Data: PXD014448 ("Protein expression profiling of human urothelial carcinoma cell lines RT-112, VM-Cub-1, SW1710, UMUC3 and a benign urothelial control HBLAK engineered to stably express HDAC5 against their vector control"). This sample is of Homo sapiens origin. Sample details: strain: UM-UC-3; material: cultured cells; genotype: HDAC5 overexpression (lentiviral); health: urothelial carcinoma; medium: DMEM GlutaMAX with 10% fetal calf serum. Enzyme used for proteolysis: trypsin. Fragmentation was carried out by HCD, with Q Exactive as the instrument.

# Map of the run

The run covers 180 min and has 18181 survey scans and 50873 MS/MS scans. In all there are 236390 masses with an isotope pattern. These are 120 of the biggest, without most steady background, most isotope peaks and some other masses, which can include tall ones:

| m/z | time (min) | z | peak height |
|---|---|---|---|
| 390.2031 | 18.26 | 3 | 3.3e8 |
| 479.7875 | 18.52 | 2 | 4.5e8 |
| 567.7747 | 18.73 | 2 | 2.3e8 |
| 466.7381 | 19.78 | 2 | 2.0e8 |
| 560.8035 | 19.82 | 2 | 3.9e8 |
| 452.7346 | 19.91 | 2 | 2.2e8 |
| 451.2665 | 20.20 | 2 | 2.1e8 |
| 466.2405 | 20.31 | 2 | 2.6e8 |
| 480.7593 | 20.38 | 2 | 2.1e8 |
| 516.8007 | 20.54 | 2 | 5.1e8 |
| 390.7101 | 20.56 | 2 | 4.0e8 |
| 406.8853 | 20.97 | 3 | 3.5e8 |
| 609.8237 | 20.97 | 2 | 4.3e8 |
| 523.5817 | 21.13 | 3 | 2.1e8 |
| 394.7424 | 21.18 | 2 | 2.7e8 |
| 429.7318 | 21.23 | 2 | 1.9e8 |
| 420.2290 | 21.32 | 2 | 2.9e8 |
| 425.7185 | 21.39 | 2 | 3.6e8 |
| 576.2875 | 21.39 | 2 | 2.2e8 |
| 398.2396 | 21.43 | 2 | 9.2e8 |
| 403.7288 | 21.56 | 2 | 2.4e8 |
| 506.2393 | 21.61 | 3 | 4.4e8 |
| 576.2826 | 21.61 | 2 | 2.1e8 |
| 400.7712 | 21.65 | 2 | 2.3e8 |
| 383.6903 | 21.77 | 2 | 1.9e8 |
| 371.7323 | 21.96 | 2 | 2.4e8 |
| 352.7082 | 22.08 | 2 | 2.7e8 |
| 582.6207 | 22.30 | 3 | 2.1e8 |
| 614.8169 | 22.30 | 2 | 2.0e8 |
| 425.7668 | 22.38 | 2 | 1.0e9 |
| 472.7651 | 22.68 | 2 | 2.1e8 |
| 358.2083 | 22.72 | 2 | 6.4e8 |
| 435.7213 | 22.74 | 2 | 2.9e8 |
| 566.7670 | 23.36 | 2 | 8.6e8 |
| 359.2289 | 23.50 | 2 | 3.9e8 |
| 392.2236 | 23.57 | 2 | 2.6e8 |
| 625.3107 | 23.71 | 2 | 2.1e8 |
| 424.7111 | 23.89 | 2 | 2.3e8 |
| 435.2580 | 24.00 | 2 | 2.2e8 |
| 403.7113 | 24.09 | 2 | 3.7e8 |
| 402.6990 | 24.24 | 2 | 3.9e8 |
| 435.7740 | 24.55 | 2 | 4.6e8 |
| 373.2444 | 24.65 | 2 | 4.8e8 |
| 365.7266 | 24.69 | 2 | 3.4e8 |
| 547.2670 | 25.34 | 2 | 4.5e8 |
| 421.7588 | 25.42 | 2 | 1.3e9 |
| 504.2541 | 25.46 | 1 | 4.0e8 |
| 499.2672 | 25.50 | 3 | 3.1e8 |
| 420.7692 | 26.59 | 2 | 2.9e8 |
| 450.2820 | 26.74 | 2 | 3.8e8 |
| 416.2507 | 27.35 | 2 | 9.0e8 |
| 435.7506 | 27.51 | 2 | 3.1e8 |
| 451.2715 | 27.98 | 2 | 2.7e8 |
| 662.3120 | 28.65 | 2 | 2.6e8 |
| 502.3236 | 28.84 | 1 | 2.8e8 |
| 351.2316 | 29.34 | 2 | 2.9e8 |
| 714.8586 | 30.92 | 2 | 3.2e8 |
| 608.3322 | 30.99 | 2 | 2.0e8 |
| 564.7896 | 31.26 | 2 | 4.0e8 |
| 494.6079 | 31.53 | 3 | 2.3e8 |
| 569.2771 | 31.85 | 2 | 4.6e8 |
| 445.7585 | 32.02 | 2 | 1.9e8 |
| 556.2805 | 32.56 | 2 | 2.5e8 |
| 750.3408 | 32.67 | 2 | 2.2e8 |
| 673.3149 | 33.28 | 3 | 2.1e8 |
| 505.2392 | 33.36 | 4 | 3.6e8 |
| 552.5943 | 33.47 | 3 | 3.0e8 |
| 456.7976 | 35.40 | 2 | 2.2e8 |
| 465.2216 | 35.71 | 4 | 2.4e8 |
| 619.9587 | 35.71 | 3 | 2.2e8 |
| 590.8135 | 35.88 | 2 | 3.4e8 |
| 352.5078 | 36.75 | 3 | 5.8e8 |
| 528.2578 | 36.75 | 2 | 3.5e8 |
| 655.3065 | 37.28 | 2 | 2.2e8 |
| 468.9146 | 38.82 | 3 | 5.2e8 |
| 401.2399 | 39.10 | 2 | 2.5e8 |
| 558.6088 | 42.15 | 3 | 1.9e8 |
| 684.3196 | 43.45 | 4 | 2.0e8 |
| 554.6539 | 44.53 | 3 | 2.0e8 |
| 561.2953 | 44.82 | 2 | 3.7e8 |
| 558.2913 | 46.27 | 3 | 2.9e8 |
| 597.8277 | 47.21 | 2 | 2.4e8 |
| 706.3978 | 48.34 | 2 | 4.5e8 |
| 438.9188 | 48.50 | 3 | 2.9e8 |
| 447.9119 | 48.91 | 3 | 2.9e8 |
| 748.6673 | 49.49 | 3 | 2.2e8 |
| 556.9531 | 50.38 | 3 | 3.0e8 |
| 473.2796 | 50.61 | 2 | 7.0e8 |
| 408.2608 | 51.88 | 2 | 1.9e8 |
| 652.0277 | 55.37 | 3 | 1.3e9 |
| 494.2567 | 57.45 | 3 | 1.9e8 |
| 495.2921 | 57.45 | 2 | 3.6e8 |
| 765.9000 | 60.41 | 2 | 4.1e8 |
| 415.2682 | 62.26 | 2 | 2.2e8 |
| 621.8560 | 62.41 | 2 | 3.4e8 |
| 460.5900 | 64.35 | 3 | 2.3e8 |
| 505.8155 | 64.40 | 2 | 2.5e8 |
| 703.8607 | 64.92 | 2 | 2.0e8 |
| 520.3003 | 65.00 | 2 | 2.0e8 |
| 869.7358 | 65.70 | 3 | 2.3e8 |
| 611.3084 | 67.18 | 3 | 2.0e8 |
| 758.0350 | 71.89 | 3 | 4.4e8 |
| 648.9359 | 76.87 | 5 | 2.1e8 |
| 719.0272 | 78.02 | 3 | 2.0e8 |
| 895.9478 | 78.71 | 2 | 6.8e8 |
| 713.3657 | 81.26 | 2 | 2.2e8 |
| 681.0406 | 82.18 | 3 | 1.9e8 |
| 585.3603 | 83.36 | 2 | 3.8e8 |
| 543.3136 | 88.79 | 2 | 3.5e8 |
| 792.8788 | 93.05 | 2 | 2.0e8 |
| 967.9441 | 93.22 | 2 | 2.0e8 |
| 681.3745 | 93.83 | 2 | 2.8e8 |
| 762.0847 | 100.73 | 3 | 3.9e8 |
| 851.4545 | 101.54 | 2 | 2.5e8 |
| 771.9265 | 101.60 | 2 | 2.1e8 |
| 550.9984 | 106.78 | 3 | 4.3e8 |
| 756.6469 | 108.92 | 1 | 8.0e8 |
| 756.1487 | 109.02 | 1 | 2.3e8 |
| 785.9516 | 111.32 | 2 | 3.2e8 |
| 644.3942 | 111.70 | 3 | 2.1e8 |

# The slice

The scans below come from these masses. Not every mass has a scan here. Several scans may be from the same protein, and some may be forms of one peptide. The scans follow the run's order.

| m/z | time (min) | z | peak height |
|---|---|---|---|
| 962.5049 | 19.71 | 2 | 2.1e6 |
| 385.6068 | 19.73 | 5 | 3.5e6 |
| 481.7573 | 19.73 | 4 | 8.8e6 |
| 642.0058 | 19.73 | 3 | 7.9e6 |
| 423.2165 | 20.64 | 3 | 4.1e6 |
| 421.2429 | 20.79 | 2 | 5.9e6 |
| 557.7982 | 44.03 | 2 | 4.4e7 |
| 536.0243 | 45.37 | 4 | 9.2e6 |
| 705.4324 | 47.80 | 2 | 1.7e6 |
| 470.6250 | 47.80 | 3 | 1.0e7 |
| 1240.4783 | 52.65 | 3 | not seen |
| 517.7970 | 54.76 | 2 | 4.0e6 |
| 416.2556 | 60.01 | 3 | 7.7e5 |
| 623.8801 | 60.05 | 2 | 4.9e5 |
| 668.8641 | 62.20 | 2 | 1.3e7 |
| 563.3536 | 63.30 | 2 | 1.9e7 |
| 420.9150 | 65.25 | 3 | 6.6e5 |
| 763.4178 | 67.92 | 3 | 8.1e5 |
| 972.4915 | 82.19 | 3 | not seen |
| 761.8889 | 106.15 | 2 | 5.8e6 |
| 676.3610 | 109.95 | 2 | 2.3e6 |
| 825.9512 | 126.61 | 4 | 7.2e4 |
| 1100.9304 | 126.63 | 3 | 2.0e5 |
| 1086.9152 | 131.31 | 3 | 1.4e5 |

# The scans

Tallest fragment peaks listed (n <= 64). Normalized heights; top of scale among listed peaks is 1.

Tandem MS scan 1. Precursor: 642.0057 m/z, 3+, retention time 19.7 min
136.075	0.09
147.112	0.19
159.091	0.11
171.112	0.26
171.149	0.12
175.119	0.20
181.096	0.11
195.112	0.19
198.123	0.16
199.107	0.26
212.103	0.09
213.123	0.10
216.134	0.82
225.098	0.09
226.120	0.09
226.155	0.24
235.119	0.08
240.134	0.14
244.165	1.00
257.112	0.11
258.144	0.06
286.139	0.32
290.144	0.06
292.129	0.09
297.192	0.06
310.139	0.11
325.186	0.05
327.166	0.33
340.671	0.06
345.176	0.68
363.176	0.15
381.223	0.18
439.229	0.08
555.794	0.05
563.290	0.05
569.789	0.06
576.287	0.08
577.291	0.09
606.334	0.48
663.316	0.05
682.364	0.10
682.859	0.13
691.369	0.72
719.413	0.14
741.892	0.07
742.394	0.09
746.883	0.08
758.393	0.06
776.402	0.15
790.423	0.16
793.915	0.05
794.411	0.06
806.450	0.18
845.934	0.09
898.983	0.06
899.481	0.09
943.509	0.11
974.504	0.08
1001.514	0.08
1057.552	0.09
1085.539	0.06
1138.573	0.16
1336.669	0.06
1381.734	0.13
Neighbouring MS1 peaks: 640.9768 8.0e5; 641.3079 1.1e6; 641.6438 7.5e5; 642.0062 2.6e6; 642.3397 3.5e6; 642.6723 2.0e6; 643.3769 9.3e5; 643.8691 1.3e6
First choice: SKEPTPGGLNHSLPQHPK
Confidence: 0.99
Ion assignments: 244.165 = y2, 216.134 = b2, 691.369 = y13²⁺, 345.176 = b3, 606.334 = y5, 327.166 = b3-H2O, 171.112 = int. GL, 199.107 = b2-NH3, 226.155 = y2-H2O, 147.112 = y1, 806.450 = y7, 381.223 = y3, 790.423 = y15²⁺, 198.123 = b2-H2O, 363.176 = int. PQH, 719.413 = y6, 240.134 = int. KE-H2O, 682.859 = y13-NH3²⁺, 1381.734 = y13, 943.509 = y8, 682.364 = y13-H2O²⁺, 845.934 = y16-H2O²⁺, 742.394 = y14²⁺ isotope, 1057.552 = y9, 226.120 = int. PQ, 212.103 = int. PGG, 225.098 = int. HS, 576.287 = int. PGGLNH, 439.229 = int. PGGLN, 235.119 = int. HP, 741.892 = y14²⁺, 258.144 = int. KE, 325.186 = int. PGGL

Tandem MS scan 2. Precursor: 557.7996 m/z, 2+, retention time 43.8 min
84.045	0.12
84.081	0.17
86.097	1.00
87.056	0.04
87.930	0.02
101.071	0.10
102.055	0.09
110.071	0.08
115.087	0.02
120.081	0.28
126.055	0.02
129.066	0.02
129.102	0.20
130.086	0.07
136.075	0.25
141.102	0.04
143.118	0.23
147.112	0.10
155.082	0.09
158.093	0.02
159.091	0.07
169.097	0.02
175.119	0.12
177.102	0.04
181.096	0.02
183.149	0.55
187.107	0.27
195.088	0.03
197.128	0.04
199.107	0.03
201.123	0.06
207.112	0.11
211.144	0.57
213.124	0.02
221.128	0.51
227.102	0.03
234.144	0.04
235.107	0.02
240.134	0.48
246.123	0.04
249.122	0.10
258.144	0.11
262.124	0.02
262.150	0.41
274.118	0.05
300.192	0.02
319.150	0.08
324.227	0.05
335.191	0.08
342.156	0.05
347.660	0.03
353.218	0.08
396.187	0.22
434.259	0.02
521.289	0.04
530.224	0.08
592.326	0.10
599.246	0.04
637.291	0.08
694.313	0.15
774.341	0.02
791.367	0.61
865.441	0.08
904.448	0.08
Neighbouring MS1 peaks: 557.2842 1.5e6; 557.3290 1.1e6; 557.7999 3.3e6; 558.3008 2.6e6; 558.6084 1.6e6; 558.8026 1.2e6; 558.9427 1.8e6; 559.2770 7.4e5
First choice: LPLPGPYDSR
Confidence: 0.99
Ion assignments: 86.097 = imm L/I, 791.367 = y7, 211.144 = b2, 183.149 = a2, 262.150 = y2, 136.075 = imm Y, 396.187 = y7²⁺, 694.313 = y6, 175.119 = y1, 155.082 = int. PG, 904.448 = y8, 319.150 = y5²⁺, 530.224 = int. PGPYD, 637.291 = y5, 324.227 = b3, 347.660 = y6²⁺, 774.341 = y7-NH3, 158.093 = y1-NH3

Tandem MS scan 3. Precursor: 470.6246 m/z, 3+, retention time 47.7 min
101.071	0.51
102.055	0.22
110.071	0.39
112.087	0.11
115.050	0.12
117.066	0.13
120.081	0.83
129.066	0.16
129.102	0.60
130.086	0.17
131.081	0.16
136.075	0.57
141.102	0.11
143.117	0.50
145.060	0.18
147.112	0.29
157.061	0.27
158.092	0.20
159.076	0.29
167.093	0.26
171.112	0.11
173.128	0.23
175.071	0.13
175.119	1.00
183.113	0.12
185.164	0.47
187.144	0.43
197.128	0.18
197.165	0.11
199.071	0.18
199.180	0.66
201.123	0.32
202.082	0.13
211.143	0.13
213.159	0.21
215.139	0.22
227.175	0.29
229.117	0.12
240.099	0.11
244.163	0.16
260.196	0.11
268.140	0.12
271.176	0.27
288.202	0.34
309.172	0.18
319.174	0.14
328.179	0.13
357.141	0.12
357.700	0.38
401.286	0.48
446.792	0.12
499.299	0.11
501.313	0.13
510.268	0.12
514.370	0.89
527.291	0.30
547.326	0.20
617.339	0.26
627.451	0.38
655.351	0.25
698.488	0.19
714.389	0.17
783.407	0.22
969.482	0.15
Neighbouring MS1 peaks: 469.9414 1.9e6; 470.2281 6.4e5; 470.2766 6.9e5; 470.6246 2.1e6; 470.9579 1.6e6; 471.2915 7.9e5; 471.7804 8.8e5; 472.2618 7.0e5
First choice: QRLEQQLLILR
Confidence: 0.99
Ion assignments: 175.119 = y1, 514.370 = y4, 101.071 = a1, 401.286 = y3, 627.451 = y5, 288.202 = y2, 527.291 = b4, 271.176 = y2-NH3, 655.351 = b5, 783.407 = b6, 102.055 = imm E, 158.092 = y1-NH3, 319.174 = b5-H2O²⁺, 328.179 = b5²⁺, 268.140 = b2-NH3, 510.268 = b4-NH3, 499.299 = a4, 112.087 = imm R-NH3

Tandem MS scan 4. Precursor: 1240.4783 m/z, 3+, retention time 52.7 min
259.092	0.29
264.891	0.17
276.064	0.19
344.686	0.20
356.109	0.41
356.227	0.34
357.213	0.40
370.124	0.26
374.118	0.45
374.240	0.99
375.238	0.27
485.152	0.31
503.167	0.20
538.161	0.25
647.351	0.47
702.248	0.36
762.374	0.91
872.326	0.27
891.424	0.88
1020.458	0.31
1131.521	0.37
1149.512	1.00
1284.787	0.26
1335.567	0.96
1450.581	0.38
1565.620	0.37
First choice: EGSTESESTQEDLEEEDEEDDGEEEEDC[Carbamidomethyl]IQVK selected as M+1
Confidence: 0.85
Ion assignments: 1149.512 = y9, 374.240 = y3, 1335.567 = y11, 762.374 = y6, 891.424 = y7, 647.351 = y5, 374.118 = int. EED, 356.109 = int. EED-H2O, 357.213 = y3-NH3, 1450.581 = y12, 1131.521 = y9-H2O, 1565.620 = y13, 702.248 = b7-H2O, 356.227 = y3-H2O, 1020.458 = y8, 259.092 = int. EE, 276.064 = int. DC[Carbamidomethyl]

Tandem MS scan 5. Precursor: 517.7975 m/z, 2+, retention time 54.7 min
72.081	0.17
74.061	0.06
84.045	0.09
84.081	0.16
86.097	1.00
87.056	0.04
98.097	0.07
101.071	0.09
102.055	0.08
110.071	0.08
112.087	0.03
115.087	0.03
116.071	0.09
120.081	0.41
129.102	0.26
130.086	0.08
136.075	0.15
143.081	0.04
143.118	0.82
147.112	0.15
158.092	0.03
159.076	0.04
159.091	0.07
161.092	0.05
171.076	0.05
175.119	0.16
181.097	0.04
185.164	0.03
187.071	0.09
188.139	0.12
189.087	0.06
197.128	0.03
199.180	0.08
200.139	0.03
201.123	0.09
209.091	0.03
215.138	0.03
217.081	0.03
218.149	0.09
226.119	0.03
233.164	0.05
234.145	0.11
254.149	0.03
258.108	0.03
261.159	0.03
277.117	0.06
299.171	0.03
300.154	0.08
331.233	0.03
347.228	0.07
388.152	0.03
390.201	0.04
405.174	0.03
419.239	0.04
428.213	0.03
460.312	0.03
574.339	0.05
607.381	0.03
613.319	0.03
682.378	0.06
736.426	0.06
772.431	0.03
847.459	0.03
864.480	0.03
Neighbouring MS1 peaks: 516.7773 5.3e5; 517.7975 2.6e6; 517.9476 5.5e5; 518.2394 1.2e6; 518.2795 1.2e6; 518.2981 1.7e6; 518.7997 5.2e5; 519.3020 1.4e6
First choice: [Carbamidomethyl]-LQEFLLSK
Confidence: 0.75
Ion assignments: 86.097 = imm L/I, 143.118 = a1, 120.081 = imm F, 129.102 = y1-H2O, 84.081 = imm K-NH3, 147.112 = y1, 234.145 = y2, 84.045 = imm E-H2O, 101.071 = imm Q, 201.123 = int. LS, 102.055 = imm E, 130.086 = y1-NH3, 347.228 = y3, 277.117 = int. EF, 736.426 = y6, 233.164 = int. FL-CO, 390.201 = int. EFL, 258.108 = int. QE, 261.159 = int. FL, 847.459 = y7-NH3, 299.171 = b2, 460.312 = y4, 607.381 = y5, 405.174 = int. QEF, 428.213 = b3, 864.480 = y7

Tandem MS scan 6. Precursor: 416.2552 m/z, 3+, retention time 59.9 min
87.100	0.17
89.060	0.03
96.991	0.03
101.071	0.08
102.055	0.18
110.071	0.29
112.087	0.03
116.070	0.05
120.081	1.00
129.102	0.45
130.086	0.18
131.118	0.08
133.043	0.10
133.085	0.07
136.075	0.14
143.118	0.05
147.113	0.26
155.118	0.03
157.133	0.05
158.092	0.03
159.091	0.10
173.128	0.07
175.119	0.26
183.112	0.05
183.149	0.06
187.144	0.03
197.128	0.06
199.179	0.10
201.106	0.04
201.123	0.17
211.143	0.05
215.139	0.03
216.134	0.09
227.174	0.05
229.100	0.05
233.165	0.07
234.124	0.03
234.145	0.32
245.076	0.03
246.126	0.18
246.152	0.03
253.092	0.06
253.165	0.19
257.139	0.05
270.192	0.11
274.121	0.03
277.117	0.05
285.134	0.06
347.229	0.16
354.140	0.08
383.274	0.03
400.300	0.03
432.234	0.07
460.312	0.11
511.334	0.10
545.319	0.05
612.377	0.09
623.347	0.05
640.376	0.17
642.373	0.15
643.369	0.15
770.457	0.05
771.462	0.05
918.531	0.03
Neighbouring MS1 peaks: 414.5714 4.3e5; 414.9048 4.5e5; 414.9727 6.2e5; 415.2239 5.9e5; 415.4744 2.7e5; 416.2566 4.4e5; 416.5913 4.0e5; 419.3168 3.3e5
First choice: LRLQEFLLSK
Confidence: 0.99
Ion assignments: 120.081 = imm F, 129.102 = y1-H2O, 234.145 = y2, 147.113 = y1, 253.165 = b2-NH3, 130.086 = y1-NH3, 102.055 = imm E, 640.376 = b5, 347.229 = y3, 460.312 = y4, 270.192 = b2, 511.334 = b4, 216.134 = y2-H2O, 101.071 = imm Q, 623.347 = b5-NH3, 383.274 = b3, 112.087 = imm R-NH3

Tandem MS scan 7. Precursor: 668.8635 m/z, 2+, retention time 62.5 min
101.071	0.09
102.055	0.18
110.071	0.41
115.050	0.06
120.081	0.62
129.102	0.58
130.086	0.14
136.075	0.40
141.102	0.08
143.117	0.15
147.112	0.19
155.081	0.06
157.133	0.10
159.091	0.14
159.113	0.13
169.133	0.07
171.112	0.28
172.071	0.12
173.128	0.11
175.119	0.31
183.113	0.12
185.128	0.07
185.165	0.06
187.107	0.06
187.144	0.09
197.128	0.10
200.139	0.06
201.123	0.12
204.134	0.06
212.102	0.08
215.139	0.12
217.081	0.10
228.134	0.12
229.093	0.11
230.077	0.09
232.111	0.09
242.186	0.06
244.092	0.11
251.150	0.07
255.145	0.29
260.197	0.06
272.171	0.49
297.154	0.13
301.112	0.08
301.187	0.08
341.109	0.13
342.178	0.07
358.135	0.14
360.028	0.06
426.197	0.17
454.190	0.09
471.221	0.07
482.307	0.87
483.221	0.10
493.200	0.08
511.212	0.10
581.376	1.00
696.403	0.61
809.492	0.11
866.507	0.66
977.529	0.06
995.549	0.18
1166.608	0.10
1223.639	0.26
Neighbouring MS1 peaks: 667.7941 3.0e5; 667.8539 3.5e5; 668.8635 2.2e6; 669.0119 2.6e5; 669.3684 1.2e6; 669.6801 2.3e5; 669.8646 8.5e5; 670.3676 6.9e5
First choice: IGGNEGIDVPIPR
Confidence: 0.99
Ion assignments: 581.376 = y5, 482.307 = y4, 866.507 = y8, 696.403 = y6, 272.171 = y2, 175.119 = y1, 255.145 = y2-NH3, 171.112 = b2, 1223.639 = y12, 995.549 = y9, 102.055 = imm E, 143.117 = a2, 358.135 = int. GGNE, 172.071 = int. GN, 228.134 = b3, 229.093 = int. GGN, 244.092 = int. NE, 809.492 = y7, 1166.608 = y11, 197.128 = int. VP, 511.212 = b6-NH3, 454.190 = b5-NH3, 301.112 = int. GNE, 169.133 = int. VP-CO, 342.178 = b4, 471.221 = b5, 115.050 = int. GG, 200.139 = a3

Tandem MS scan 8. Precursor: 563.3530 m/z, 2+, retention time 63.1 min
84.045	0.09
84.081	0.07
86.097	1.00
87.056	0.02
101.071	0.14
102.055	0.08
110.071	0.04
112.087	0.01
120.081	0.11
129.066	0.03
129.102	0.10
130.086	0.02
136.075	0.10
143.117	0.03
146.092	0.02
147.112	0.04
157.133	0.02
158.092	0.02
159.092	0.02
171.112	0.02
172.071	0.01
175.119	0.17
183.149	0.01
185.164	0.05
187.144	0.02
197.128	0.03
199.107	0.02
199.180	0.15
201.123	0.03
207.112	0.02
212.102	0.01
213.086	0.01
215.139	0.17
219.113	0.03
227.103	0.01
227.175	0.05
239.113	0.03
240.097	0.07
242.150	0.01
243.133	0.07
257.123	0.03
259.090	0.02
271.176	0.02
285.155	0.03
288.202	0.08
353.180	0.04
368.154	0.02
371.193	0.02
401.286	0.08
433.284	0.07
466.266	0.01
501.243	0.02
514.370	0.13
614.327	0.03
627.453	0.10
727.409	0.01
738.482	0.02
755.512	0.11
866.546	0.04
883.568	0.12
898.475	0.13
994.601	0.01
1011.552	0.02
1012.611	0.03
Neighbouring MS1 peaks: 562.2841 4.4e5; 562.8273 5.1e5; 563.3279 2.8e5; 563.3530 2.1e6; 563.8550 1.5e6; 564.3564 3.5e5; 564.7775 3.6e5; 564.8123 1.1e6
Relative to scan 3, the neutral mass is about 284.16 Da lighter. Recurring here: that scan's y1, y2, y3, y4 and y5. Shifted by that mass: scan 3's b4 to 243.133 (b2 here), b5 to 371.193 (b3 here).
First choice: LEQQLLILR
Confidence: 0.99
Ion assignments: 86.097 = imm L/I, 175.119 = y1, 215.139 = a2, 199.180 = int. LL-CO, 101.071 = imm Q, 514.370 = y4, 883.568 = y7, 755.512 = y6, 627.453 = y5, 84.045 = imm E-H2O, 102.055 = imm E, 401.286 = y3, 288.202 = y2, 243.133 = b2, 227.175 = int. LL, 353.180 = b3-H2O, 866.546 = y7-NH3, 1012.611 = y8, 257.123 = int. QQ, 271.176 = y2-NH3, 738.482 = y6-NH3, 158.092 = y1-NH3, 371.193 = b3, 994.601 = y8-H2O, 112.087 = imm R-NH3, 242.150 = int. QL

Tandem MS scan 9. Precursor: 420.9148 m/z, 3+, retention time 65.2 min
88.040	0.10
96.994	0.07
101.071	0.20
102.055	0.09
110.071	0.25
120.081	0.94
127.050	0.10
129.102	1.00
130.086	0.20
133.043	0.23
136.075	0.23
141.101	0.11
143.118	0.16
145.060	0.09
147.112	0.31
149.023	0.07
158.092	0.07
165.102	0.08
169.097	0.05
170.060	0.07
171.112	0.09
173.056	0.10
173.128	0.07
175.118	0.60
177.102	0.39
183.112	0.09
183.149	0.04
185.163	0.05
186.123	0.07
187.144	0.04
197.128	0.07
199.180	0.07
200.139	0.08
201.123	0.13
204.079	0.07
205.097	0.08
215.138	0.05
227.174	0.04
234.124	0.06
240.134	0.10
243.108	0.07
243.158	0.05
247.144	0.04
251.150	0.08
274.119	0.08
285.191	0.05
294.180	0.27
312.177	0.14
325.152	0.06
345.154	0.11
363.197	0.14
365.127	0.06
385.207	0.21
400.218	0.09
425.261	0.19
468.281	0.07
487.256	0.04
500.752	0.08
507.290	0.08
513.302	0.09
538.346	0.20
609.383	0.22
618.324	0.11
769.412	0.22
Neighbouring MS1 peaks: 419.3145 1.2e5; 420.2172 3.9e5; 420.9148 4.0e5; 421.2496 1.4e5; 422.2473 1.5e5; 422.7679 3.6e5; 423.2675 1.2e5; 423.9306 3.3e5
First choice: [Carbamidomethyl]-VKDILQNVFK
Confidence: 0.65
Alternatives: VK[Carbamidomethyl]DILQNVFK, probability 0.10
Ion assignments for the first candidate: 129.102 = a1, 120.081 = imm F, 147.112 = y1, 294.180 = y2, 101.071 = imm Q, 130.086 = y1-NH3, 618.324 = y5-NH3, 88.040 = imm D, 400.218 = b3, 513.302 = b4, 507.290 = y4, 197.128 = y3²⁺, 285.191 = b2

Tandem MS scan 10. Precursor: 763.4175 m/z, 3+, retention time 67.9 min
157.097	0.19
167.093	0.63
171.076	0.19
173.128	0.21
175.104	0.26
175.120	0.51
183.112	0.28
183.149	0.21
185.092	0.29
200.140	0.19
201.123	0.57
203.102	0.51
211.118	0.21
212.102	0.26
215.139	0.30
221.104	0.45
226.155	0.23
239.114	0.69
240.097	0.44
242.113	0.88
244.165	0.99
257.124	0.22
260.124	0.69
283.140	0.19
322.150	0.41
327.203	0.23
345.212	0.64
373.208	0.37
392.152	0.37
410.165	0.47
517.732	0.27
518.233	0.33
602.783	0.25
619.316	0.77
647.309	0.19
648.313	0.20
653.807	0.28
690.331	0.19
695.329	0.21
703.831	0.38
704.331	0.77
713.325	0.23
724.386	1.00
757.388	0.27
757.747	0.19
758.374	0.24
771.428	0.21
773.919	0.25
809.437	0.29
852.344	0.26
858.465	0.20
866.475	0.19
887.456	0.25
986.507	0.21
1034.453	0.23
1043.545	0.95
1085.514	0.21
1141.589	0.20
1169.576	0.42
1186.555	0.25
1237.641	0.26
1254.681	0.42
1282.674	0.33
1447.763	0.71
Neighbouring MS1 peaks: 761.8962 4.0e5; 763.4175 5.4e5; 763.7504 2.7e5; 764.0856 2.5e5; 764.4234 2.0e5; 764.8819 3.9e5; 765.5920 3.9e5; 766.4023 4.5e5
First choice: QQSTLIAVPLH[Carbamidomethyl]GQSPLVTGER
Confidence: 0.75
Ion assignments: 724.386 = y13²⁺, 1043.545 = y10, 619.316 = y11²⁺, 1447.763 = y13, 239.114 = b2-H2O, 175.120 = y1, 240.097 = b2-NH3, 809.437 = y15²⁺, 773.919 = y14²⁺, 257.124 = b2, 771.428 = y7, 858.465 = y8, 757.747 = p-NH3³⁺

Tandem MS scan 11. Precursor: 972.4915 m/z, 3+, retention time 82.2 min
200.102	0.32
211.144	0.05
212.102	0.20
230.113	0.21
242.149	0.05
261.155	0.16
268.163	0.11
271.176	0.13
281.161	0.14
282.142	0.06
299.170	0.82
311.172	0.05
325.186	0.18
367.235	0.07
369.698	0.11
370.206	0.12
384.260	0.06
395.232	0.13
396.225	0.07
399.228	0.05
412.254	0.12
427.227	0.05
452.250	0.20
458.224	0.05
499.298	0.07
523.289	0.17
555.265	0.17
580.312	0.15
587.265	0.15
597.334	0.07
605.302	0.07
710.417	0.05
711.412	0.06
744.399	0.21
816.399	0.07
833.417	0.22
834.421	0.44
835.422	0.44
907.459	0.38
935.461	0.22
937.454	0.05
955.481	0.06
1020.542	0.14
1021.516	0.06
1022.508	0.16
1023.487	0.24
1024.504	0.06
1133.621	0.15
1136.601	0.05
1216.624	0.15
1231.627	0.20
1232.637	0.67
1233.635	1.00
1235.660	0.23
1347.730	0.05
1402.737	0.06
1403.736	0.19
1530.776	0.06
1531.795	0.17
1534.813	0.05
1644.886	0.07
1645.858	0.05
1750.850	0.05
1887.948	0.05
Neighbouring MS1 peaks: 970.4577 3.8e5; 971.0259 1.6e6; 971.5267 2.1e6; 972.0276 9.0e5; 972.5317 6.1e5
First choice: [Carbamidomethyl]-ATLDEIQTVHSEYHTLLYGTSPLNR
Confidence: 0.40
Ion assignments: 907.459 = y8, 935.461 = y16-H2O²⁺, 230.113 = b2, 744.399 = y7, 212.102 = b2-H2O, 325.186 = b3-H2O, 1133.621 = y10, 587.265 = b5, 1020.542 = y9, 499.298 = y4, 458.224 = b4, 1887.948 = y16, 1534.813 = y13

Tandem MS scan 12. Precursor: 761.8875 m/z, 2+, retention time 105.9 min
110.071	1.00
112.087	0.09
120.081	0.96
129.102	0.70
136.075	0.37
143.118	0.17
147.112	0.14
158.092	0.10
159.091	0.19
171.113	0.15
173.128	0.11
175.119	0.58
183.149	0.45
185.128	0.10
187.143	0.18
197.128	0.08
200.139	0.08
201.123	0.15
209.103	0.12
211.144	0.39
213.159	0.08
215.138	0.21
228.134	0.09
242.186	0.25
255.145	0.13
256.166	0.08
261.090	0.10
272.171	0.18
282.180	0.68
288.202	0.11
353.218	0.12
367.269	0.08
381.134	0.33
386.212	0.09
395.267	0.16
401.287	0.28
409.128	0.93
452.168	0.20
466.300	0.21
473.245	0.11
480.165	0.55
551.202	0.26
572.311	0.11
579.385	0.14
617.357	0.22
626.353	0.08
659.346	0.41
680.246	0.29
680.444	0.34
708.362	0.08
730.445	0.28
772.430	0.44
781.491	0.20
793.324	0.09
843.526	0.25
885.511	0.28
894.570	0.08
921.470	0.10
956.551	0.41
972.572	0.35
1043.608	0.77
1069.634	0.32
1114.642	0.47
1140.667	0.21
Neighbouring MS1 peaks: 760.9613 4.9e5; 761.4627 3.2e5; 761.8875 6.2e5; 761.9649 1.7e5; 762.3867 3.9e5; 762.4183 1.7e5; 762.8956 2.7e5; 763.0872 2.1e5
First choice: C[Carbamidomethyl]Q[Ammonia-loss]HAAEIITDLLR
Confidence: 0.90
Ion assignments: 110.071 = imm H, 409.128 = b3, 1043.608 = y9, 175.119 = y1, 480.165 = b4, 1114.642 = y10, 972.572 = y8, 381.134 = a3, 680.246 = b6, 401.287 = y3, 730.445 = y6, 551.202 = b5, 843.526 = y7, 617.357 = y5, 215.138 = int. IT, 452.168 = a4, 187.143 = int. IT-CO, 209.103 = int. HA, 288.202 = y2, 158.092 = y1-NH3, 112.087 = imm R-NH3, 793.324 = b7, 197.128 = int. IT-H2O, 626.353 = y11²⁺

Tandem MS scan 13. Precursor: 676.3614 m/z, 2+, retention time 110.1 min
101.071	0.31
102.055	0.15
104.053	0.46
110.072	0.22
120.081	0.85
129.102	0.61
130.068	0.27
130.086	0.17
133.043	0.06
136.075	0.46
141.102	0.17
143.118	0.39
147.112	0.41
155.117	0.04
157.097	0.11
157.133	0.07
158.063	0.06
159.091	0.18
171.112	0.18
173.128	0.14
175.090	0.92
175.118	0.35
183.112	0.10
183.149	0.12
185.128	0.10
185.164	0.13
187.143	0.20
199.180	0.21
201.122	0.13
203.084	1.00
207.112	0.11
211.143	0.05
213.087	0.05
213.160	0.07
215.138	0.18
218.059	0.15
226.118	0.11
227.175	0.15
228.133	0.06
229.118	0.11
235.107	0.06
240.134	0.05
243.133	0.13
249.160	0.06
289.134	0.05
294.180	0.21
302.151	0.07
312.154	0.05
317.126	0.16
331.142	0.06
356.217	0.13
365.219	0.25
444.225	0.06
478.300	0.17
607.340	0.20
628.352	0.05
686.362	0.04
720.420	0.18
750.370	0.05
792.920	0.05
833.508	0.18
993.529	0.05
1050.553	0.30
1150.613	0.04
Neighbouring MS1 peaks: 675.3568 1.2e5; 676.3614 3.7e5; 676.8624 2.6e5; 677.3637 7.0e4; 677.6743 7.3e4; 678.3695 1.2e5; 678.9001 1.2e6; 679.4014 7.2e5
First choice: MAVGC[Carbamidomethyl]LLELAFK
Confidence: 0.99
Ion assignments: 203.084 = b2, 175.090 = a2, 120.081 = imm F, 129.102 = y1-H2O, 104.053 = imm M, 147.112 = y1, 143.118 = int. AV-CO, 1050.553 = y9, 365.219 = y3, 294.180 = y2, 199.180 = int. LL-CO, 607.340 = y5, 215.138 = int. LE-CO, 720.420 = y6, 833.508 = y7, 171.112 = int. AV, 478.300 = y4, 130.086 = y1-NH3, 317.126 = int. VGC[Carbamidomethyl], 102.055 = imm E, 227.175 = int. LL, 218.059 = int. GC[Carbamidomethyl], 356.217 = int. LLE, 243.133 = int. LE, 157.097 = int. VG, 185.128 = int. LA, 157.133 = int. LA-CO, 302.151 = b3, 228.133 = int. AVG, 331.142 = int. GC[Carbamidomethyl]L, 444.225 = int. GC[Carbamidomethyl]LL, 133.043 = imm C(cam), 993.529 = y8

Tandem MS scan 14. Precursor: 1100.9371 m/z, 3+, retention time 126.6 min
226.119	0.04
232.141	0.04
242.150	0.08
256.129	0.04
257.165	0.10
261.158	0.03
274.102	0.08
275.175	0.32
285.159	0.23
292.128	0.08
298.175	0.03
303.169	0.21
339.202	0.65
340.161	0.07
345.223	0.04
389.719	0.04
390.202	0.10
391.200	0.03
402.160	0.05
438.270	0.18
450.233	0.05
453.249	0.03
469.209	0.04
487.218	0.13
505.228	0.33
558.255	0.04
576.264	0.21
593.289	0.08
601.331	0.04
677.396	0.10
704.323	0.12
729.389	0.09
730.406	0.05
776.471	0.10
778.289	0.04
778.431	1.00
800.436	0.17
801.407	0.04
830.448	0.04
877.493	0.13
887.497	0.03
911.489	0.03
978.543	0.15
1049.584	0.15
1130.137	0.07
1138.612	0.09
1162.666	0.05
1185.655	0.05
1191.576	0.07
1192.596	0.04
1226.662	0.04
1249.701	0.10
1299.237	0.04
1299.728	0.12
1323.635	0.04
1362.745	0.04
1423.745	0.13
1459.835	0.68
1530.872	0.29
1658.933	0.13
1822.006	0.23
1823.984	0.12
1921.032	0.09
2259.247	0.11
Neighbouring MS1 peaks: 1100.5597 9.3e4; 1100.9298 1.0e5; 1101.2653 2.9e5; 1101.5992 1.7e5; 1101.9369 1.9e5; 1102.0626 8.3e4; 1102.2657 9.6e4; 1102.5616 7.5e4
First choice: [Acetyl]-LFSDAQPLQPLQVYQAPLSLATVPHQALGR
Confidence: 0.85
Ion assignments: 778.431 = y7, 1459.835 = y14, 339.202 = int. QPL, 505.228 = b4, 275.175 = a2, 1530.872 = y15, 285.159 = b2-H2O, 1822.006 = y17, 576.264 = b5, 303.169 = b2, 438.270 = int. PLQV, 978.543 = y9, 1049.584 = y10, 1658.933 = y16, 877.493 = y8, 487.218 = b4-H2O, 704.323 = b6, 1299.728 = y24²⁺ isotope, 2259.247 = y21, 390.202 = b3, 677.396 = int. PLQPLQ, 1249.701 = y12, 729.389 = int. PLQVYQ, 274.102 = int. SDA, 292.128 = int. YQ, 242.150 = int. LQ, 1130.137 = y21²⁺, 402.160 = int. SDAQ, 1185.655 = y22-NH3²⁺, 1162.666 = y11, 232.141 = y2, 1299.237 = y24²⁺, 601.331 = int. PLQVY, 345.223 = y3, 226.119 = int. QP, 389.719 = y7²⁺, 558.255 = b5-H2O, 298.175 = int. PLS, 391.200 = int. QVY

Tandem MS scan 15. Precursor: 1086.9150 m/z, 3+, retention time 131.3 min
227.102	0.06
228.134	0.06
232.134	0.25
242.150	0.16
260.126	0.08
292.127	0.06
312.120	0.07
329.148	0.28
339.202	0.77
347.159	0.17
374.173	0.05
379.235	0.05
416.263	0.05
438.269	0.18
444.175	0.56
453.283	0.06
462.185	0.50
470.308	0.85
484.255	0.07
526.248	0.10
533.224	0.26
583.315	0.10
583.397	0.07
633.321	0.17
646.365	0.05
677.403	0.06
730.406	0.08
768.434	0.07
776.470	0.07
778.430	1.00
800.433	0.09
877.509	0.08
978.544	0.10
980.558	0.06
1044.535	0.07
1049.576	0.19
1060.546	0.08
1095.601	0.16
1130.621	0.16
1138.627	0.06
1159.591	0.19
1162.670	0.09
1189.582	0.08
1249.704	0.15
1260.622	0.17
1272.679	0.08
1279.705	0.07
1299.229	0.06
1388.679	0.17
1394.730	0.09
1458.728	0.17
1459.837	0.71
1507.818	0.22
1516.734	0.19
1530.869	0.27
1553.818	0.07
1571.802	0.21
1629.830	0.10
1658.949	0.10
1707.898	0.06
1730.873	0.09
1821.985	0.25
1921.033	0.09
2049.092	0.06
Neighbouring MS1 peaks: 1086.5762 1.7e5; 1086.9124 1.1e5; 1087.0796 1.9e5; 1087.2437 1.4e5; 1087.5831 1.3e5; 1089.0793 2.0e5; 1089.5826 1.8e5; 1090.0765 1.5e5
Against scan 14, this peptide measures about 42.07 Da lighter. The peaks in common include that scan's y10, y11, y12, y14, y15, y16, y17 and y24²⁺.
First choice: LFSDAQPLQPLQVYQAPLSLATVPHQALGR
Confidence: 0.90
Ion assignments: 778.430 = y7, 339.202 = int. QPL, 1459.837 = y14, 1530.869 = y15, 1821.985 = y17, 1049.576 = y10, 438.269 = int. PLQV, 242.150 = int. ALG, 1249.704 = y12, 978.544 = y9, 1658.949 = y16, 1162.670 = y11, 1921.033 = y18, 877.509 = y8, 1299.229 = y24²⁺, 2049.092 = y19, 416.263 = y4

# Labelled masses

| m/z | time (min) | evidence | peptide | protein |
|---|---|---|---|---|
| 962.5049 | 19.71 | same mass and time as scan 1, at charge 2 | SKEPTPGGLNHSLPQHPK | HDAC5 |
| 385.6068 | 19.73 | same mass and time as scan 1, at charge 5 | SKEPTPGGLNHSLPQHPK | HDAC5 |
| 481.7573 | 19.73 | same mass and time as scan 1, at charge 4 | SKEPTPGGLNHSLPQHPK | HDAC5 |
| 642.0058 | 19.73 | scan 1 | SKEPTPGGLNHSLPQHPK | HDAC5 |
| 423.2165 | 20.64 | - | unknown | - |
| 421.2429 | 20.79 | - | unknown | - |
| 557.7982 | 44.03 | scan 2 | LPLPGPYDSR | HDAC5 |
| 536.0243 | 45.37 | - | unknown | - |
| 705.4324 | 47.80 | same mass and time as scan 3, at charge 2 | QRLEQQLLILR | HDAC5 |
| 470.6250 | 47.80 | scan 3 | QRLEQQLLILR | HDAC5 |
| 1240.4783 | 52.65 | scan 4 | EGSTESESTQEDLEEEDEEDDGEEEEDC[Carbamidomethyl]IQVK selected as M+1 | HDAC5 |
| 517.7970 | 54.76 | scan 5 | [Carbamidomethyl]-LQEFLLSK (uncertain) | HDAC5 (or a close relative), if the peptide is right |
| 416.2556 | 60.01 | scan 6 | LRLQEFLLSK | HDAC5 |
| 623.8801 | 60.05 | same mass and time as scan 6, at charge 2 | LRLQEFLLSK | HDAC5 |
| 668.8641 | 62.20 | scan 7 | IGGNEGIDVPIPR | FUBP1 |
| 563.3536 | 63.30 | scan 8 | LEQQLLILR | HDAC5 |
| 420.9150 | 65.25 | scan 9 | [Carbamidomethyl]-VKDILQNVFK (uncertain) | RECQL, if the peptide is right |
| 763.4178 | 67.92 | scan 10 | QQSTLIAVPLH[Carbamidomethyl]GQSPLVTGER (uncertain) | HDAC5, if the peptide is right |
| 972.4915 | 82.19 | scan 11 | [Carbamidomethyl]-ATLDEIQTVHSEYHTLLYGTSPLNR (only a guess) | HDAC5, if the peptide is right |
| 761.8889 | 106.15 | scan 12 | C[Carbamidomethyl]Q[Ammonia-loss]HAAEIITDLLR | FUBP1 |
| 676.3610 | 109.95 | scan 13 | MAVGC[Carbamidomethyl]LLELAFK | HDAC5 |
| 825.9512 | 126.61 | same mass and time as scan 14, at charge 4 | [Acetyl]-LFSDAQPLQPLQVYQAPLSLATVPHQALGR | HDAC5 |
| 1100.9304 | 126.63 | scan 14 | [Acetyl]-LFSDAQPLQPLQVYQAPLSLATVPHQALGR | HDAC5 |
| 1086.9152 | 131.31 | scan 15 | LFSDAQPLQPLQVYQAPLSLATVPHQALGR | HDAC5 |

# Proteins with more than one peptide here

- Scans 1, 2, 3, 4, 6, 8, 13, 14 and 15: 8 peptides of Histone deacetylase 5 (HDAC5, Q9UQL6). These scans cover residues 158-168, 185-212, 240-249, 574-605, 629-658 and 803-814 of its 1122 residues. Scans 5, 10 and 11 may belong here too.
- Scans 7 and 12: 2 peptides of Far upstream element-binding protein 1 (FUBP1, Q96AE4). These scans cover residues 272-284 and 332-344 of its 644 residues.